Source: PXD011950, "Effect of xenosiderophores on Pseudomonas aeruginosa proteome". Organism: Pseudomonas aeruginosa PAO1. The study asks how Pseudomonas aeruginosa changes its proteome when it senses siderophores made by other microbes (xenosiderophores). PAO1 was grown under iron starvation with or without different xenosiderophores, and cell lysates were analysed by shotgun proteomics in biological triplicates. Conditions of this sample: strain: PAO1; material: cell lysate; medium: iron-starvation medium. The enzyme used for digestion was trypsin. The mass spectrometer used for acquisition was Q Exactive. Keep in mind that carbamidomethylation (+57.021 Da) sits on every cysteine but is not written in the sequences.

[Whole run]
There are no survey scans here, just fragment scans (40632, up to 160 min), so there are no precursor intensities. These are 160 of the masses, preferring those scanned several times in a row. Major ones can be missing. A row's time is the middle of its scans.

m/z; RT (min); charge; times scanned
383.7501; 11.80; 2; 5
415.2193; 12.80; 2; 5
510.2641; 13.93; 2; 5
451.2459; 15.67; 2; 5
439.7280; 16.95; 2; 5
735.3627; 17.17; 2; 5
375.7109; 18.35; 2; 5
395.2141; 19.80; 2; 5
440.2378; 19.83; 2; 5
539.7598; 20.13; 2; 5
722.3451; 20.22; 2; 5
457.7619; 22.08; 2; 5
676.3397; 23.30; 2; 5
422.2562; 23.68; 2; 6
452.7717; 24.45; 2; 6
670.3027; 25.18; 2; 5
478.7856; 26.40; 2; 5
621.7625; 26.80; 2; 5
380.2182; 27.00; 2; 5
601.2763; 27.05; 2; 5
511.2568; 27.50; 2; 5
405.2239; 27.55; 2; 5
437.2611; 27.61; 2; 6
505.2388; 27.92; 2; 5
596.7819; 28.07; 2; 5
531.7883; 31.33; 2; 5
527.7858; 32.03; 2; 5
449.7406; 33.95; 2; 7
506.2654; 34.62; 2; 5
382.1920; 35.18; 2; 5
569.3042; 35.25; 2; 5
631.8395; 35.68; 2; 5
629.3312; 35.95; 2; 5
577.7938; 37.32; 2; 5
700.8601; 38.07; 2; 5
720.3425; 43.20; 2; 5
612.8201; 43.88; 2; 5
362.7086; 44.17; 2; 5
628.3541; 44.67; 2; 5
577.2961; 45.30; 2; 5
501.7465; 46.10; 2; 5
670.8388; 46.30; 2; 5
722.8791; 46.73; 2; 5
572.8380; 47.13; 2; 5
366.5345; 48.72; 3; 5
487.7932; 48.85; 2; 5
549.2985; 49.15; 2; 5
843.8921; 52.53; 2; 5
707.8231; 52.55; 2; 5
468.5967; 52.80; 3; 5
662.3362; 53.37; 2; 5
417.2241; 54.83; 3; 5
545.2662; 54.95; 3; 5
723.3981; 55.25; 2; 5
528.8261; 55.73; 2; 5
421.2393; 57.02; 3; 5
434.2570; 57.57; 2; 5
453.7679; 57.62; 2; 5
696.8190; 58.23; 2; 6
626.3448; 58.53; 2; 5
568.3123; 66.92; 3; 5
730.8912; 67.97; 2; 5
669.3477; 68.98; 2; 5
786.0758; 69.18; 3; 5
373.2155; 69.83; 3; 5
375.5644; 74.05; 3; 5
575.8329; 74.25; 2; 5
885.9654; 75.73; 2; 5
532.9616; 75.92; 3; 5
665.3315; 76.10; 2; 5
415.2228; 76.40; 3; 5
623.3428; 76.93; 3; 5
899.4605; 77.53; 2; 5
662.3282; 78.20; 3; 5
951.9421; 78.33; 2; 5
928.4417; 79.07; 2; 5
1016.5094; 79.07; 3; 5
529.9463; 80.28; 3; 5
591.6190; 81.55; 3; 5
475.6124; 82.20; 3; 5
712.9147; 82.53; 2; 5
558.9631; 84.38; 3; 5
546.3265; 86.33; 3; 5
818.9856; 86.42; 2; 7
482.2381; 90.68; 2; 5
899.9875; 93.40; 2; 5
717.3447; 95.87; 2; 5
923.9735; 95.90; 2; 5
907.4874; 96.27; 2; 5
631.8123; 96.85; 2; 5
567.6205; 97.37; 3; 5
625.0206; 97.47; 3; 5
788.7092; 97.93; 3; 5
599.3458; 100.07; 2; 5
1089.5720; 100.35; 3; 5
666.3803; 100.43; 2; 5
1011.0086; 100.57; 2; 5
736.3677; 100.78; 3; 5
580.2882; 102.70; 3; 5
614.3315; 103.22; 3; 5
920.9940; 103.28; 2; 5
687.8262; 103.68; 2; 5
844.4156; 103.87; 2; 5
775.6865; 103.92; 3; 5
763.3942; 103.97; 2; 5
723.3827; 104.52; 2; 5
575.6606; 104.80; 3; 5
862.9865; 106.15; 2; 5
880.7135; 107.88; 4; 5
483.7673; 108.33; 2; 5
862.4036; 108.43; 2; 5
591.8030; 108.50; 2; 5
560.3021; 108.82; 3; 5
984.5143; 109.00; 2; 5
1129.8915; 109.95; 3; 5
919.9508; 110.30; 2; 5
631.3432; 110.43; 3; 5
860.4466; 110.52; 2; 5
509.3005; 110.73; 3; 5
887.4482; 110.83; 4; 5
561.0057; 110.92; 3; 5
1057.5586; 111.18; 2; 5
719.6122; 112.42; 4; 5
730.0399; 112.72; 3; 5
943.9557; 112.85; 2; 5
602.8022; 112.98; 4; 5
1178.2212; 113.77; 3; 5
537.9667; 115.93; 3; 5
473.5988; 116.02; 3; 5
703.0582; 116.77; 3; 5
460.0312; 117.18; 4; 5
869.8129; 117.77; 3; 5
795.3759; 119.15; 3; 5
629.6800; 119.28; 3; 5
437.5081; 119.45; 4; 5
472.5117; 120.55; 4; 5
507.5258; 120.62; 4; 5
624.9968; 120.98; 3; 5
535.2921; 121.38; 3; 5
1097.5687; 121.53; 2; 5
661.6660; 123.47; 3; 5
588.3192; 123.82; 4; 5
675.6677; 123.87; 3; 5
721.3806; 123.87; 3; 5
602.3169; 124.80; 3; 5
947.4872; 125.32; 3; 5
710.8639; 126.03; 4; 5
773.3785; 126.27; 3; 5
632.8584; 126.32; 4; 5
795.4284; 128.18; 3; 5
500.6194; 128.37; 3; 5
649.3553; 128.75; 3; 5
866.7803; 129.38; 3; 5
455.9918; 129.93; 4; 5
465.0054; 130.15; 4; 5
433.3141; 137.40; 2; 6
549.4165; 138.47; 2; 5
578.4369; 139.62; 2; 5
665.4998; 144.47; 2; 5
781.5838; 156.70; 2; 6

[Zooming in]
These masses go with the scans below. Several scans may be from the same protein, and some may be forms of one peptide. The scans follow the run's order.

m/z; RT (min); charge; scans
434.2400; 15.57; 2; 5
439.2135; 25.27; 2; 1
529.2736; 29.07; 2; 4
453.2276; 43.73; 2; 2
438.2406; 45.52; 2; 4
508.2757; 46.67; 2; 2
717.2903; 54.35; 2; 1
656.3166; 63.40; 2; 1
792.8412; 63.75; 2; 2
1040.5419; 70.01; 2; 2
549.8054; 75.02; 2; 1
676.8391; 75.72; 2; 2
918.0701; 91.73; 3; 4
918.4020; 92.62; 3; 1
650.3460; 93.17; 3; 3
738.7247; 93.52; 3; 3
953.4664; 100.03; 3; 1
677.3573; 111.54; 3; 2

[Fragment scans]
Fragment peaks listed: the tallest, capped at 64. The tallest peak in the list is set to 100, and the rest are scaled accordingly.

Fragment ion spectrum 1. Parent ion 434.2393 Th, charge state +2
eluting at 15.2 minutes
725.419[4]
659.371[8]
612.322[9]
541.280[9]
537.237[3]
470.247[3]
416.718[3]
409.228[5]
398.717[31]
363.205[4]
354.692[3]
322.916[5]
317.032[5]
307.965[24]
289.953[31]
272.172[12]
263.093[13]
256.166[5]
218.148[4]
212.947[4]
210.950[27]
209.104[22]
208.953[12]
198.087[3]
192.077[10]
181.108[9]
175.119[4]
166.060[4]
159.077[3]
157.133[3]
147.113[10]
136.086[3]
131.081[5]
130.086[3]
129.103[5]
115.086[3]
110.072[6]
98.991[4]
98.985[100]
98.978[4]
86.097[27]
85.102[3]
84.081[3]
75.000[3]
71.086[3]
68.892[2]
Match: AHAEQLAK 98%
Protein: Phosphoglucosamine mutase (glmM, Q9HV50)
What each peak is:
imm K-NH3 84.08
imm L/I 86.10
imm H 110.07
y1-H2O 129.10
y1-NH3 130.09
y1 147.11
a2 181.11
b2 209.10
y2 218.15
y7²⁺ 398.72
b5 537.24
y6 659.37

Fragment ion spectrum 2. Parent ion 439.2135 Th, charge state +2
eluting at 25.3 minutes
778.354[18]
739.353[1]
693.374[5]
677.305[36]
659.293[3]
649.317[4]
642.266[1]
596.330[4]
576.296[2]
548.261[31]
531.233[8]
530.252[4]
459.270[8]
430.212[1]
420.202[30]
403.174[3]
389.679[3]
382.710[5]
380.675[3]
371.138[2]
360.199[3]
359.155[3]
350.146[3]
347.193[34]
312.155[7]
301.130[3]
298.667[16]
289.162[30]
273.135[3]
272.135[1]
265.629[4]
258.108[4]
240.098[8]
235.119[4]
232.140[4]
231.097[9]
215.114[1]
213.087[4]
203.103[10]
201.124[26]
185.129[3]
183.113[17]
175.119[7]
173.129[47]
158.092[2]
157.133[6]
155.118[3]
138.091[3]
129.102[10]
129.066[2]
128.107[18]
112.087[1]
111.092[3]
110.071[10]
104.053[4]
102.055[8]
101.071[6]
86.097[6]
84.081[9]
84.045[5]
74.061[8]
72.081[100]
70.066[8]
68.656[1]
Match: VTEQMGGR 99%
Protein: Phosphoglucosamine mutase (glmM, Q9HV50)
What each peak is:
imm V 72.08
imm T 74.06
imm E-H2O 84.05
imm Q 101.07
imm E 102.06
imm M 104.05
imm R-NH3 112.09
y1-NH3 158.09
a2 173.13
y1 175.12
b2-H2O 183.11
b2 201.12
int(TE-CO) 203.10
int(TE-H2O) 213.09
y2-NH3 215.11
int(TE) 231.10
y2 232.14
int(EQ-H2O) 240.10
int(EQ) 258.11
y3-NH3 272.14
y3 289.16
b3-H2O 312.16
int(TEQ) 359.16
y7-H2O²⁺ 380.68
y7²⁺ 389.68
y4-NH3 403.17
y4 420.20
precursor-H2O²⁺ 430.21
y5-NH3 531.23
y5 548.26
y6-H2O 659.29
y6 677.31
y7 778.35

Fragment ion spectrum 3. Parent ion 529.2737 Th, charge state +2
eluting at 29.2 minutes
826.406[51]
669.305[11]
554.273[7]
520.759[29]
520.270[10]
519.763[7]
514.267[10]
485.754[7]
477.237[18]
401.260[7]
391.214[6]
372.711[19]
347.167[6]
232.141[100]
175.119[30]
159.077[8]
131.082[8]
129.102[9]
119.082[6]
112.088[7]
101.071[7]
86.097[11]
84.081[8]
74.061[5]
Match: unidentified

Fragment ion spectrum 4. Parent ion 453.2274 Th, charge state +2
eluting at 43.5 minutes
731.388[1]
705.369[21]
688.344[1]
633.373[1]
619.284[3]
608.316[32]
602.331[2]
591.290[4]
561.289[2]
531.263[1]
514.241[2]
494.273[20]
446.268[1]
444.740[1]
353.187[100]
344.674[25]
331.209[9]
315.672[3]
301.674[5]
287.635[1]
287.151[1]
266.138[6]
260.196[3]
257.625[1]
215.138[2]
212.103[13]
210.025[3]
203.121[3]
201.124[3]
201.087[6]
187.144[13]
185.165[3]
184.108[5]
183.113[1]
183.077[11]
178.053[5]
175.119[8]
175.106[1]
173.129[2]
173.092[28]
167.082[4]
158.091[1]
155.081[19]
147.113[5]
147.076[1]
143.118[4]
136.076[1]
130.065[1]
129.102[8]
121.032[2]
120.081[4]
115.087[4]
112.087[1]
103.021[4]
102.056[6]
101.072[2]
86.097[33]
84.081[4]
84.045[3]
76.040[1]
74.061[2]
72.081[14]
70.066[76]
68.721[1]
Match: EAPNYRVG 99%
Protein: Inosine-5'-monophosphate dehydrogenase (guaB, Q9HXM5)
What each peak is:
imm P 70.07
imm V 72.08
y1 76.04
imm E-H2O 84.05
a1 102.06
imm R-NH3 112.09
imm Y 136.08
a2 173.09
y2 175.11
b2-H2O 183.08
int(PN-CO) 184.11
b2 201.09
int(PN) 212.10
y3 331.21
y6-NH3²⁺ 344.67
y6²⁺ 353.19
y4 494.27
y5-NH3 591.29
y5 608.32
y6-NH3 688.34
y6 705.37

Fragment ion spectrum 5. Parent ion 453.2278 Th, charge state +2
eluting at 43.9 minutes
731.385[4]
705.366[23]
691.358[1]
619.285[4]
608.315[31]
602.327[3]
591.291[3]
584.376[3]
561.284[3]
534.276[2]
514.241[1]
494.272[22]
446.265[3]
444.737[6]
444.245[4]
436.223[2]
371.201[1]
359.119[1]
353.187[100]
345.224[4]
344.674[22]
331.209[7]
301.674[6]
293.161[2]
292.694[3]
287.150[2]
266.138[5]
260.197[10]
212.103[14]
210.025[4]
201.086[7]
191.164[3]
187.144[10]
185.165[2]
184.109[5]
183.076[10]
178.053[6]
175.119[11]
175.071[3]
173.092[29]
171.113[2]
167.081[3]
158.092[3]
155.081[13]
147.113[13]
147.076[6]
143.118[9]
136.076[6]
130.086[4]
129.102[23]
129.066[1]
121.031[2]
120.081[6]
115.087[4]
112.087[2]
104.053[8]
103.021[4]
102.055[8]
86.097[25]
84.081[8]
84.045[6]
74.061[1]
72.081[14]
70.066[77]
Same precursor as scan 4 and at about the same time. The peaks in common include scan 4's b2, y3, y4, y5, y6 and y6²⁺.
Match: EAPNYRVG 98%
Protein: Inosine-5'-monophosphate dehydrogenase (guaB, Q9HXM5)
What each peak is:
imm P 70.07
imm V 72.08
imm E-H2O 84.05
a1 102.06
imm R-NH3 112.09
imm Y 136.08
a2 173.09
b2-H2O 183.08
int(PN-CO) 184.11
b2 201.09
int(PN) 212.10
y3 331.21
y6-NH3²⁺ 344.67
y6²⁺ 353.19
y4 494.27
y5-NH3 591.29
y5 608.32
y6 705.37

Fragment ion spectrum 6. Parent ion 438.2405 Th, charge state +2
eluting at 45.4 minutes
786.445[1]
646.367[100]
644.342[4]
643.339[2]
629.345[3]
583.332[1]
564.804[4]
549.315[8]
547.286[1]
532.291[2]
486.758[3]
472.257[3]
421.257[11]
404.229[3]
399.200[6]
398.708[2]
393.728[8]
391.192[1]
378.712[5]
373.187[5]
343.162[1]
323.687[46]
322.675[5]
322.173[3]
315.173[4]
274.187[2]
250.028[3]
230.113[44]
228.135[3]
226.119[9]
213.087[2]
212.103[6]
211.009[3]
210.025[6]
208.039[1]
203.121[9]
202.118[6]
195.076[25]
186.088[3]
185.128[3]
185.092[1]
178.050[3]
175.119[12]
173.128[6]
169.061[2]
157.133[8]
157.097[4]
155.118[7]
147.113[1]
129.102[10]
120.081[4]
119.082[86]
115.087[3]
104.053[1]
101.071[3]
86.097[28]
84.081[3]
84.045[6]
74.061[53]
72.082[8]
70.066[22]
Match: TQPQFVR 99%
Protein: Inosine-5'-monophosphate dehydrogenase (guaB, Q9HXM5)
What each peak is:
imm P 70.07
imm V 72.08
a1 74.06
imm Q-NH3 84.05
imm Q 101.07
imm F 120.08
y1 175.12
a2 202.12
b2-H2O 212.10
b2-NH3 213.09
int(QP) 226.12
b2 230.11
y2 274.19
y5-NH3²⁺ 315.17
y5²⁺ 323.69
int(PQF) 373.19
y3-NH3 404.23
y3 421.26
int(PQFV) 472.26
y4-NH3 532.29
y4 549.32
y5-NH3 629.35
y5 646.37

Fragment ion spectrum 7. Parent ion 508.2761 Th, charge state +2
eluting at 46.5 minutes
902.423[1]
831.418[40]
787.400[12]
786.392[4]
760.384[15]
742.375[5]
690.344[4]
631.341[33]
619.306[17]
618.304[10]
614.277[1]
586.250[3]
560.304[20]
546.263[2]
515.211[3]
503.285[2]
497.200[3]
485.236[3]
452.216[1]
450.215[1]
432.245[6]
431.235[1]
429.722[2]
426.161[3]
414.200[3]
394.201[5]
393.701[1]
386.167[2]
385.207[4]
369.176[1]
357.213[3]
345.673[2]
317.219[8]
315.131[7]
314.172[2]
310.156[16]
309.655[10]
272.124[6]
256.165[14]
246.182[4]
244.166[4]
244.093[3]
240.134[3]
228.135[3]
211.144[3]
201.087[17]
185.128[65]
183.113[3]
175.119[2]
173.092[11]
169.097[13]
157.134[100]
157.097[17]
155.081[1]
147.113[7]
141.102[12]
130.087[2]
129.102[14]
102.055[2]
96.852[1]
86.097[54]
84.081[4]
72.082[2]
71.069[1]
Match: ALAEAGADAVK 99%
Protein: Inosine-5'-monophosphate dehydrogenase (guaB, Q9HXM5)
What each peak is:
imm V 72.08
imm K-NH3 84.08
imm L/I 86.10
imm E 102.06
y1-H2O 129.10
y1-NH3 130.09
y1 147.11
a2 157.13
int(AE-CO) 173.09
b2 185.13
int(AE) 201.09
int(GAD) 244.09
y2 246.18
b3 256.17
int(AEA) 272.12
int(LAE) 314.17
int(AGAD) 315.13
y3 317.22
a4 357.21
b4 385.21
y4 432.25
y5 503.29
y6 560.30
y7 631.34
y8-H2O 742.38
y8 760.38
y9 831.42
Probable co-eluting peptide: GVAPAPAGMSR, charge 2, m/z 507.26; its peaks: b2 157.10, y1 175.12, b3 228.14, y4 450.22, y6 618.30, y8 786.39

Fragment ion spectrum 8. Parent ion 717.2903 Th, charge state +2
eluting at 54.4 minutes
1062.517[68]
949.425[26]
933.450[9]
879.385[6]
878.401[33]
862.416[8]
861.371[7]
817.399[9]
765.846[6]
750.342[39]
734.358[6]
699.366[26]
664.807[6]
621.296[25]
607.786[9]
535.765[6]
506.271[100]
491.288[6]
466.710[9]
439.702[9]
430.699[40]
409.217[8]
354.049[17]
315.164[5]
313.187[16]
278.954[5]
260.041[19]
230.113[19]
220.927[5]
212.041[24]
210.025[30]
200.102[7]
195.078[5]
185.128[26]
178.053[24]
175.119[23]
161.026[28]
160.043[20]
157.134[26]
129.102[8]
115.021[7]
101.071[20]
Match: no confident match

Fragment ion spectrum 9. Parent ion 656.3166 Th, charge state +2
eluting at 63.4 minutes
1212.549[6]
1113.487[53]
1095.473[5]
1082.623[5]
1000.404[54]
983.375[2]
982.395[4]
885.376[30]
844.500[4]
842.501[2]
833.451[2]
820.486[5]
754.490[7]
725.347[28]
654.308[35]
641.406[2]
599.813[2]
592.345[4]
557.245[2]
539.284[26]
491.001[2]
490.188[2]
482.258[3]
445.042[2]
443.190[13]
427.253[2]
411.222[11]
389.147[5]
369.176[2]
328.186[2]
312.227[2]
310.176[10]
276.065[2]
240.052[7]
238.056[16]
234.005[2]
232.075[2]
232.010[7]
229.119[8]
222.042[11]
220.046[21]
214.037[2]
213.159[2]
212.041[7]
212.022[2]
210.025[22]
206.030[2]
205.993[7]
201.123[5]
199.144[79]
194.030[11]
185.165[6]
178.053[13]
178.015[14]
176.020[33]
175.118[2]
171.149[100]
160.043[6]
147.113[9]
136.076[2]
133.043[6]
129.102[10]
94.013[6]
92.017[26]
Match: VVLDCAN(deam)GATYK 99%
Protein: Phosphoglucosamine mutase (glmM, Q9HV50)
What each peak is:
y1-H2O 129.10
imm C(cam) 133.04
imm Y 136.08
y1 147.11
a2 171.15
int(VL-CO) 185.17
b2 199.14
int(LD-CO) 201.12
int(VL) 213.16
int(LD) 229.12
int(CA) 232.08
int(DC) 276.07
y2 310.18
b3 312.23
int(VLD) 328.19
int(LDC) 389.15
y3 411.22
b4 427.25
y8²⁺ 443.19
y4 482.26
y5 539.28
y10²⁺ 557.25
y6 654.31
y7 725.35
y8 885.38
y9-H2O 982.40
y9-NH3 983.38
y9 1000.40
y10-H2O 1095.47
y10 1113.49
y11 1212.55

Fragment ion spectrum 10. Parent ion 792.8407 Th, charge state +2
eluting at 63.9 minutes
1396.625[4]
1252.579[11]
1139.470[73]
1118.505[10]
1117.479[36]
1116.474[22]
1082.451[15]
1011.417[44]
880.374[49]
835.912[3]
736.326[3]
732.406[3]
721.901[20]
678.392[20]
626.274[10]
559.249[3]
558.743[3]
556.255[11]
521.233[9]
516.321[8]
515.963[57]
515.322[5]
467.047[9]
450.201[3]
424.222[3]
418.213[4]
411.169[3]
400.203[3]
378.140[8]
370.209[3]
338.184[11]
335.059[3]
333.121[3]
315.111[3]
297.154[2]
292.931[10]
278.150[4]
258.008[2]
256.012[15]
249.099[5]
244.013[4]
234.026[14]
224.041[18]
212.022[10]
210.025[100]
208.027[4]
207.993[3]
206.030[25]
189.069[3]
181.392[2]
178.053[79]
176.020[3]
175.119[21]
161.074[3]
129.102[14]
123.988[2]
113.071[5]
Match: GMGSLGAMSGSQGSSDR 99%
Protein: Inosine-5'-monophosphate dehydrogenase (guaB, Q9HXM5)
What each peak is:
a2 161.07
y1 175.12
b2 189.07
b4-H2O 315.11
b4 333.12
y5 521.23
b7-H2O 556.26
y7 736.33
y9 880.37
y10 1011.42
y11 1082.45
y12 1139.47
y13 1252.58
y15 1396.63

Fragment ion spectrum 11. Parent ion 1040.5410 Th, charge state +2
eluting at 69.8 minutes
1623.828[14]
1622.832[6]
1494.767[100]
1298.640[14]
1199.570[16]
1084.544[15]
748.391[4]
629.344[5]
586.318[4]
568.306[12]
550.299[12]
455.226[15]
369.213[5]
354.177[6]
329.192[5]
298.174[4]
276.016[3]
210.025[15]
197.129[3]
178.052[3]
Match: LTTAAGAPVVDNQNVQTAGPR 90%
Protein: Catalase A (katA, O52762)
What each peak is:
b2-H2O 197.13
b3-H2O 298.17
y3 329.19
b4-H2O 369.21
b7-H2O 568.31
b7 586.32
y10 1084.54
y11 1199.57
y12 1298.64
y14 1494.77
y16 1622.83

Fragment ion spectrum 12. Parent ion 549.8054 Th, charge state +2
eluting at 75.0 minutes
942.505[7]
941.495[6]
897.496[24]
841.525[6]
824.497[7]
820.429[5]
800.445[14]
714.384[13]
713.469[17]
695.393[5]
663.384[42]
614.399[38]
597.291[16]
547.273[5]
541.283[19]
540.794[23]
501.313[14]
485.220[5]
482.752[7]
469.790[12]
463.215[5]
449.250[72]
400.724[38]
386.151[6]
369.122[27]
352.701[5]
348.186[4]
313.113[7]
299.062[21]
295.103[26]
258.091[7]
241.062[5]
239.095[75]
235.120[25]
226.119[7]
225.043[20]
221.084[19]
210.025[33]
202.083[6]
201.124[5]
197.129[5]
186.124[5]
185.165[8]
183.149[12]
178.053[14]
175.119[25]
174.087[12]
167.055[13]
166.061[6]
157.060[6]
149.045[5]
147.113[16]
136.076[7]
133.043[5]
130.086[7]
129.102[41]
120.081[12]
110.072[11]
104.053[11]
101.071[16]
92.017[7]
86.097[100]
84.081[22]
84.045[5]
Match: CPQVLINVR 90%
Protein: Phosphoglucosamine mutase (glmM, Q9HV50)
What each peak is:
imm Q-NH3 84.05
imm L/I 86.10
imm Q 101.07
a1 133.04
y1 175.12
b2 258.09
b3-NH3 369.12
b3 386.15
y8²⁺ 469.79
b4 485.22
y4 501.31
precursor-H2O²⁺ 540.79
y5 614.40
y6 713.47
y7-NH3 824.50
y7 841.53

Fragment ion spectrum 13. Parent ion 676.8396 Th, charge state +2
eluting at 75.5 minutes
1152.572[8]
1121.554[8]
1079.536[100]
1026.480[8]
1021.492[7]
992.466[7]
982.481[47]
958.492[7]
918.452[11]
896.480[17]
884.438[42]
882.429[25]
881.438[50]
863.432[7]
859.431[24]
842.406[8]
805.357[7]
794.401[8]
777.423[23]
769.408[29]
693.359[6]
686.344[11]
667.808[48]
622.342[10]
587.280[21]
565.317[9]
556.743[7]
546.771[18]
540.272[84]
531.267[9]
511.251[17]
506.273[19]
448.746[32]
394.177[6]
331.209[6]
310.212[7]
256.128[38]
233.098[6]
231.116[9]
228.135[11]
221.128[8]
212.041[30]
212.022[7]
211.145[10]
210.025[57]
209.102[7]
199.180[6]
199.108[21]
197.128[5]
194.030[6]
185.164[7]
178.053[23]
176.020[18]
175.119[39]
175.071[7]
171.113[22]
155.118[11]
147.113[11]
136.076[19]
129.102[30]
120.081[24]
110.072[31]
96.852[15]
Match: SSVPTSTDFNGLK 99%
Protein: Phosphoglucosamine mutase (glmM, Q9HV50)
What each peak is:
imm F 120.08
y1-H2O 129.10
y1 147.11
b2 175.07
b3-H2O 256.13
y10-H2O²⁺ 531.27
y10²⁺ 540.27
y6 693.36
y7 794.40
y8-H2O 863.43
y8 881.44
y9 982.48
y10 1079.54
Probable co-eluting peptide: EMAHDFGPHGVR, charge 2, m/z 676.81; its peaks: y1 175.12, y3 331.21, y5 565.32, y6 622.34, y7 769.41, y8 884.44, y9 1021.49

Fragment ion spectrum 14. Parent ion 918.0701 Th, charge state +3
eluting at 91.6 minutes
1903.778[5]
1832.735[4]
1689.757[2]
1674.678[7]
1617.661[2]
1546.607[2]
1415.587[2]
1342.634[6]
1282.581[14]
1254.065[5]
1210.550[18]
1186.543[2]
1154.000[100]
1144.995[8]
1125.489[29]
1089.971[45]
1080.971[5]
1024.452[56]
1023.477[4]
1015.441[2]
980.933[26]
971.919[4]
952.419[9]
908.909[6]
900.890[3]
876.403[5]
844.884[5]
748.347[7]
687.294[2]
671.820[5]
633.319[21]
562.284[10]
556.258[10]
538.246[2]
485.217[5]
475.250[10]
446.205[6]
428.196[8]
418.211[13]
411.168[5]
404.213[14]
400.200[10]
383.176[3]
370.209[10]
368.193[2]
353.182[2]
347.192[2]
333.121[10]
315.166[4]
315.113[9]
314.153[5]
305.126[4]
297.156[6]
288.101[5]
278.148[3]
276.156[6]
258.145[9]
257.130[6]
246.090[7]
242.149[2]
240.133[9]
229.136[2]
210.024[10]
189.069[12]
Against scan 10, this peptide measures about 1167.52 Da heavier. Recurring here: that scan's b2 and b4. Shifted by that mass: scan 10's y1 to 1342.63 (y12 here).
Match: GMGSLGAMSGSQGSSDRYFQDASAGAEK 99%
Protein: Inosine-5'-monophosphate dehydrogenase (guaB, Q9HXM5)
What each peak is:
b2 189.07
int(LGA) 242.15
b3 246.09
y2-H2O 258.15
y2 276.16
a4 305.13
b4-H2O 315.11
int(GSLG) 315.17
b4 333.12
y3 347.19
y4 404.21
a5 418.21
b5-H2O 428.20
b5 446.21
y5 475.25
b6-H2O 485.22
b7-H2O 556.26
y6 562.28
y7 633.32
y12²⁺ 671.82
b8-H2O 687.29
y8 748.35
y16²⁺ 844.88
y9 876.40
y17²⁺ 908.91
y18²⁺ 952.42
y19-H2O²⁺ 971.92
y19²⁺ 980.93
y20-H2O²⁺ 1015.44
y10 1023.48
y20²⁺ 1024.45
y21-H2O²⁺ 1080.97
y21²⁺ 1089.97
y22²⁺ 1125.49
y23-H2O²⁺ 1145.00
y23²⁺ 1154.00
y11 1186.54
y24²⁺ 1210.55
y25²⁺ 1254.07
y26²⁺ 1282.58
y12 1342.63

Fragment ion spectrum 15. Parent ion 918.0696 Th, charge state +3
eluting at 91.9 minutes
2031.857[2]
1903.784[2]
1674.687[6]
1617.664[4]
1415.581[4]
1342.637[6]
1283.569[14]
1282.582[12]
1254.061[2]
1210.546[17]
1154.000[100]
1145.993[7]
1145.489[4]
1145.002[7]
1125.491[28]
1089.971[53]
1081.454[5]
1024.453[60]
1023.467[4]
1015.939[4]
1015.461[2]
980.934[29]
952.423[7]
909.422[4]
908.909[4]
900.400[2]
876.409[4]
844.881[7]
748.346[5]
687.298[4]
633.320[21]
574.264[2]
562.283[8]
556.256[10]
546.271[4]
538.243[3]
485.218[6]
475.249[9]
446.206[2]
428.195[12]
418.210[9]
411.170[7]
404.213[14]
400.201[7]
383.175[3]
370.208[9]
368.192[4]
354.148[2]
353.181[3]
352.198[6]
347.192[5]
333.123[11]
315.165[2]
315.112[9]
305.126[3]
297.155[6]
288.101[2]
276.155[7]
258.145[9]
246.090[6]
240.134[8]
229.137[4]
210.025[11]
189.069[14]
Same precursor as scan 14 and at about the same time. The peaks in common include that scan's y18²⁺, y19²⁺, y20²⁺, y21²⁺, y22²⁺, y23²⁺, y24²⁺ and y25²⁺.
Match: GMGSLGAMSGSQGSSDRYFQDASAGAEK 99%
Protein: Inosine-5'-monophosphate dehydrogenase (guaB, Q9HXM5)
What each peak is:
b2 189.07
b3 246.09
y2-H2O 258.15
y2 276.16
a4 305.13
b4-H2O 315.11
int(GSLG) 315.17
b4 333.12
y3 347.19
y4 404.21
a5 418.21
b5-H2O 428.20
b5 446.21
y5 475.25
b6-H2O 485.22
a7 546.27
b7-H2O 556.26
y6 562.28
b7 574.26
y7 633.32
b8-H2O 687.30
y8 748.35
y16²⁺ 844.88
y9 876.41
y17-NH3²⁺ 900.40
y17²⁺ 908.91
y18²⁺ 952.42
y19²⁺ 980.93
y20-NH3²⁺ 1015.94
y10 1023.47
y20²⁺ 1024.45
y21-NH3²⁺ 1081.45
y21²⁺ 1089.97
y22²⁺ 1125.49
y23-H2O²⁺ 1145.00
y23-NH3²⁺ 1145.49
y23-NH3²⁺ 13C 1145.99
y23²⁺ 1154.00
y24²⁺ 1210.55
y25²⁺ 1254.06
y12 1342.64

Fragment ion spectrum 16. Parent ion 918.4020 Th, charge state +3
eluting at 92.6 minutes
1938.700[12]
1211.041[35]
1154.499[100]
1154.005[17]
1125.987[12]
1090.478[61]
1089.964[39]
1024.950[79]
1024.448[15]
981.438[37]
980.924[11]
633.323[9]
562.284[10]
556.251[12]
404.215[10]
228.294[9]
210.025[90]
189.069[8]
Against scan 14, the neutral mass is about 1.00 Da heavier. The peaks in common include scan 14's b2, y4, y6 and y7. Moved by the same mass, divided by the ion's charge: that scan's y19²⁺ to 981.44, y20²⁺ to 1024.95, y21²⁺ to 1090.48, y22²⁺ to 1125.99, y23²⁺ to 1154.50.
Match: GMGSLGAMSGSQGSSDRYFQ(deam)DASAGAEK 70%; GMGSLGAMSGSQ(deam)GSSDRYFQDASAGAEK 15%
The site of the modification is ambiguous.
Protein: Inosine-5'-monophosphate dehydrogenase (guaB, Q9HXM5)
What each peak is (first sequence):
b2 189.07
y4 404.22
b7-H2O 556.25
y6 562.28
y7 633.32
y19²⁺ 981.44
y10 1024.45
y20²⁺ 1024.95
y21²⁺ 1090.48
y22²⁺ 1125.99
y23²⁺ 1154.50
y24²⁺ 1211.04

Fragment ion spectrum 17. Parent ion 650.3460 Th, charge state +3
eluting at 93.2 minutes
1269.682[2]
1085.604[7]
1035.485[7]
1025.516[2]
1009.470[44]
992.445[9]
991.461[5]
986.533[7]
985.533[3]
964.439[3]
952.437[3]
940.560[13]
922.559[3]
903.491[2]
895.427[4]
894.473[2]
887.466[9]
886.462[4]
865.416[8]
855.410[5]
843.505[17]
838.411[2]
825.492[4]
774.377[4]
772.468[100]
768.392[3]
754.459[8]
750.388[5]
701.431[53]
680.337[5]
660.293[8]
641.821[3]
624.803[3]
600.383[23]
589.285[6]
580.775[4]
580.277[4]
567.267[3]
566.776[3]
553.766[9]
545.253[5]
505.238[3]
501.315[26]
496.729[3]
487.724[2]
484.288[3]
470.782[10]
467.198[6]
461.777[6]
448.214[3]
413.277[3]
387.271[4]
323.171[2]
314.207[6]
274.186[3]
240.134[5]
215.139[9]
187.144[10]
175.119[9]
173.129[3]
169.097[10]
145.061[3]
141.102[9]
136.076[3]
Match: GSNGLLHGTGNPAATVNLVR picked at isotope +1 90%
Protein: Fe(3+)-pyochelin receptor (fptA, P42512)
What each peak is:
int(PA-CO) 141.10
b2 145.06
int(PA) 169.10
y1 175.12
int(PAA) 240.13
y2 274.19
y3 387.27
y9-H2O²⁺ 461.78
y9²⁺ 470.78
y4-NH3 484.29
y4 501.32
b13-NH3²⁺ 580.28
b13-NH3²⁺ 13C 580.78
y5 600.38
y6 701.43
y7-H2O 754.46
y7 772.47
y8-H2O 825.49
y8 843.51
b19²⁺ 887.47
y9 940.56
b11-NH3 991.46
y13 1269.68

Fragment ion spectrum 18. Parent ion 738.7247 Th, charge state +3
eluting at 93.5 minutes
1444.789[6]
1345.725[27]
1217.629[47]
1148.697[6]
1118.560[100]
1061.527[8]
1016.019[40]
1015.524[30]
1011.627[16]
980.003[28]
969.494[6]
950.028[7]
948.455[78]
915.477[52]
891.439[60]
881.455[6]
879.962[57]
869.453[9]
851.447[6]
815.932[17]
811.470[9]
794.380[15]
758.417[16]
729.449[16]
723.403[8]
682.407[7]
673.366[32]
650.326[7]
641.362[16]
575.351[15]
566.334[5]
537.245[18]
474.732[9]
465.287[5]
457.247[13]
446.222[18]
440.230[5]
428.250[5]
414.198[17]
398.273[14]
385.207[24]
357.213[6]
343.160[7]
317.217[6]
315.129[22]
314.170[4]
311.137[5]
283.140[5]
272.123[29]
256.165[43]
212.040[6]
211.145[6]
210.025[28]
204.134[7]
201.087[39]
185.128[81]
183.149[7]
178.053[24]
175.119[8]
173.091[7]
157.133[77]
Against scan 7, this peptide measures about 1198.61 Da heavier. Shared peaks include that scan's b2, b3 and b4. Moved by the same mass: scan 7's y1 to 1345.73 (y13 here), y2 to 1444.79 (y14 here).
Match: ALAEAGADAVKVGIGPGSICTTR 99%
Protein: Inosine-5'-monophosphate dehydrogenase (guaB, Q9HXM5)
What each peak is:
a2 157.13
int(AE-CO) 173.09
y1 175.12
b2 185.13
int(AE) 201.09
b3 256.17
int(AEA) 272.12
int(LAE) 314.17
int(AGAD) 315.13
a4 357.21
b4 385.21
int(AVKV) 398.27
y8²⁺ 446.22
y9²⁺ 474.73
y4 537.25
y5 650.33
y13²⁺ 673.37
y15²⁺ 758.42
y7 794.38
y16²⁺ 815.93
y17²⁺ 851.45
y18²⁺ 879.96
y8 891.44
y19²⁺ 915.48
y9 948.46
y20²⁺ 980.00
y21²⁺ 1015.52
y21²⁺ 13C 1016.02
y10 1061.53
y11 1118.56
y12 1217.63
y13 1345.73
y14 1444.79

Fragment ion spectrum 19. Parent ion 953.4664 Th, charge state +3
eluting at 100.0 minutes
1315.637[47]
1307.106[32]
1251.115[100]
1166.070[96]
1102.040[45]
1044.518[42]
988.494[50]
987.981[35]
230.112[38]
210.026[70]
Match: TQQGIENLTNAEAAEVIAQDRESSQR 60%
Protein: Catalase A (katA, O52762), if the peptide is right
What each peak is:
b2 230.11
y18²⁺ 987.98
y19²⁺ 1044.52
y21²⁺ 1166.07
y23²⁺ 1251.12

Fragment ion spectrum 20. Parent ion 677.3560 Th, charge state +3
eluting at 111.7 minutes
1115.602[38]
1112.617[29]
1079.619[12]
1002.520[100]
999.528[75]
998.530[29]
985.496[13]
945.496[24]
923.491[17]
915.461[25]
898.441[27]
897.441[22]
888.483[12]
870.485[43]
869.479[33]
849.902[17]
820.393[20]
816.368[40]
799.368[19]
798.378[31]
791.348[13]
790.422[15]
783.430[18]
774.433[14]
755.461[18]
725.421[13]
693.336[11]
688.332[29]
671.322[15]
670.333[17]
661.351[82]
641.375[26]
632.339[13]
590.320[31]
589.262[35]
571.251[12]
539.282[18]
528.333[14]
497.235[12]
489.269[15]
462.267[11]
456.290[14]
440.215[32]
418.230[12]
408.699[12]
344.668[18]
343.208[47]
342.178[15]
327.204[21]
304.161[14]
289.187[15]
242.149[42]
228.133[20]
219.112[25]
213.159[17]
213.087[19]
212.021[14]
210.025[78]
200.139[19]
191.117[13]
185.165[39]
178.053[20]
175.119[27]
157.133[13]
Match: QTFPDVQVIGGNIATAEAAK 99%
Protein: Inosine-5'-monophosphate dehydrogenase (guaB, Q9HXM5)
What each peak is:
y2-H2O 200.14
b2-NH3 213.09
int(IGG) 228.13
y3 289.19
int(VQV) 327.20
int(IGGN) 342.18
y4 418.23
int(PDVQ) 440.22
y5 489.27
int(PDVQV) 539.28
b5-H2O 571.25
b5 589.26
y6 590.32
y7 661.35
b6 688.33
y8 774.43
b7-H2O 798.38
b7-NH3 799.37
y9-H2O 870.49
y9 888.48
b8-H2O 897.44
b8-NH3 898.44
b8 915.46
y10 945.50
y11-NH3 985.50
y11 1002.52
y12 1115.60
Probable co-eluting peptide: AGLLEDLNALPAR, charge 2, m/z 676.88; its peaks: y1 175.12, b3 242.15, y3 343.21, y4 456.29, y6 641.38, y8 869.48, y9 998.53

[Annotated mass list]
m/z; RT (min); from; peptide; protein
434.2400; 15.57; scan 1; AHAEQLAK; glmM
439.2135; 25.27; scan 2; VTEQMGGR; glmM
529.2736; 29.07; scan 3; unlabelled; -
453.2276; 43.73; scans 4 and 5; EAPNYRVG; guaB
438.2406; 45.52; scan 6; TQPQFVR; guaB
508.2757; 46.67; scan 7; ALAEAGADAVK; guaB
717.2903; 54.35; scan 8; unlabelled; -
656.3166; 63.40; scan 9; VVLDCAN(deam)GATYK; glmM
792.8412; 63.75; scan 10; GMGSLGAMSGSQGSSDR; guaB
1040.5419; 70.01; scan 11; LTTAAGAPVVDNQNVQTAGPR; katA
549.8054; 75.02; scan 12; CPQVLINVR; glmM
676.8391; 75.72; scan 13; SSVPTSTDFNGLK; glmM
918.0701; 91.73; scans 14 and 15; GMGSLGAMSGSQGSSDRYFQDASAGAEK; guaB
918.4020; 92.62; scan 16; GMGSLGAMSGSQGSSDRYFQ(deam)DASAGAEK (site uncertain); guaB
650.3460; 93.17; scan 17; GSNGLLHGTGNPAATVNLVR picked at isotope +1; fptA
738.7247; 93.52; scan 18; ALAEAGADAVKVGIGPGSICTTR; guaB
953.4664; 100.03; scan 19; TQQGIENLTNAEAAEVIAQDRESSQR (uncertain); katA, if the peptide is right
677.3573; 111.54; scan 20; QTFPDVQVIGGNIATAEAAK; guaB

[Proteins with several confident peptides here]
- Scans 1, 2, 9, 12 and 13: 5 peptides of Phosphoglucosamine mutase (glmM, Q9HV50). These scans cover residues 163-187, 368-376, 396-403 and 431-438 of its 445 residues.
- Scans 4, 5, 6, 7, 10, 14, 15, 16, 18 and 20: 7 peptides of Inosine-5'-monophosphate dehydrogenase (guaB, Q9HXM5). These scans cover residues 265-307, 386-413, 457-463 and 482-489 of its 489 residues.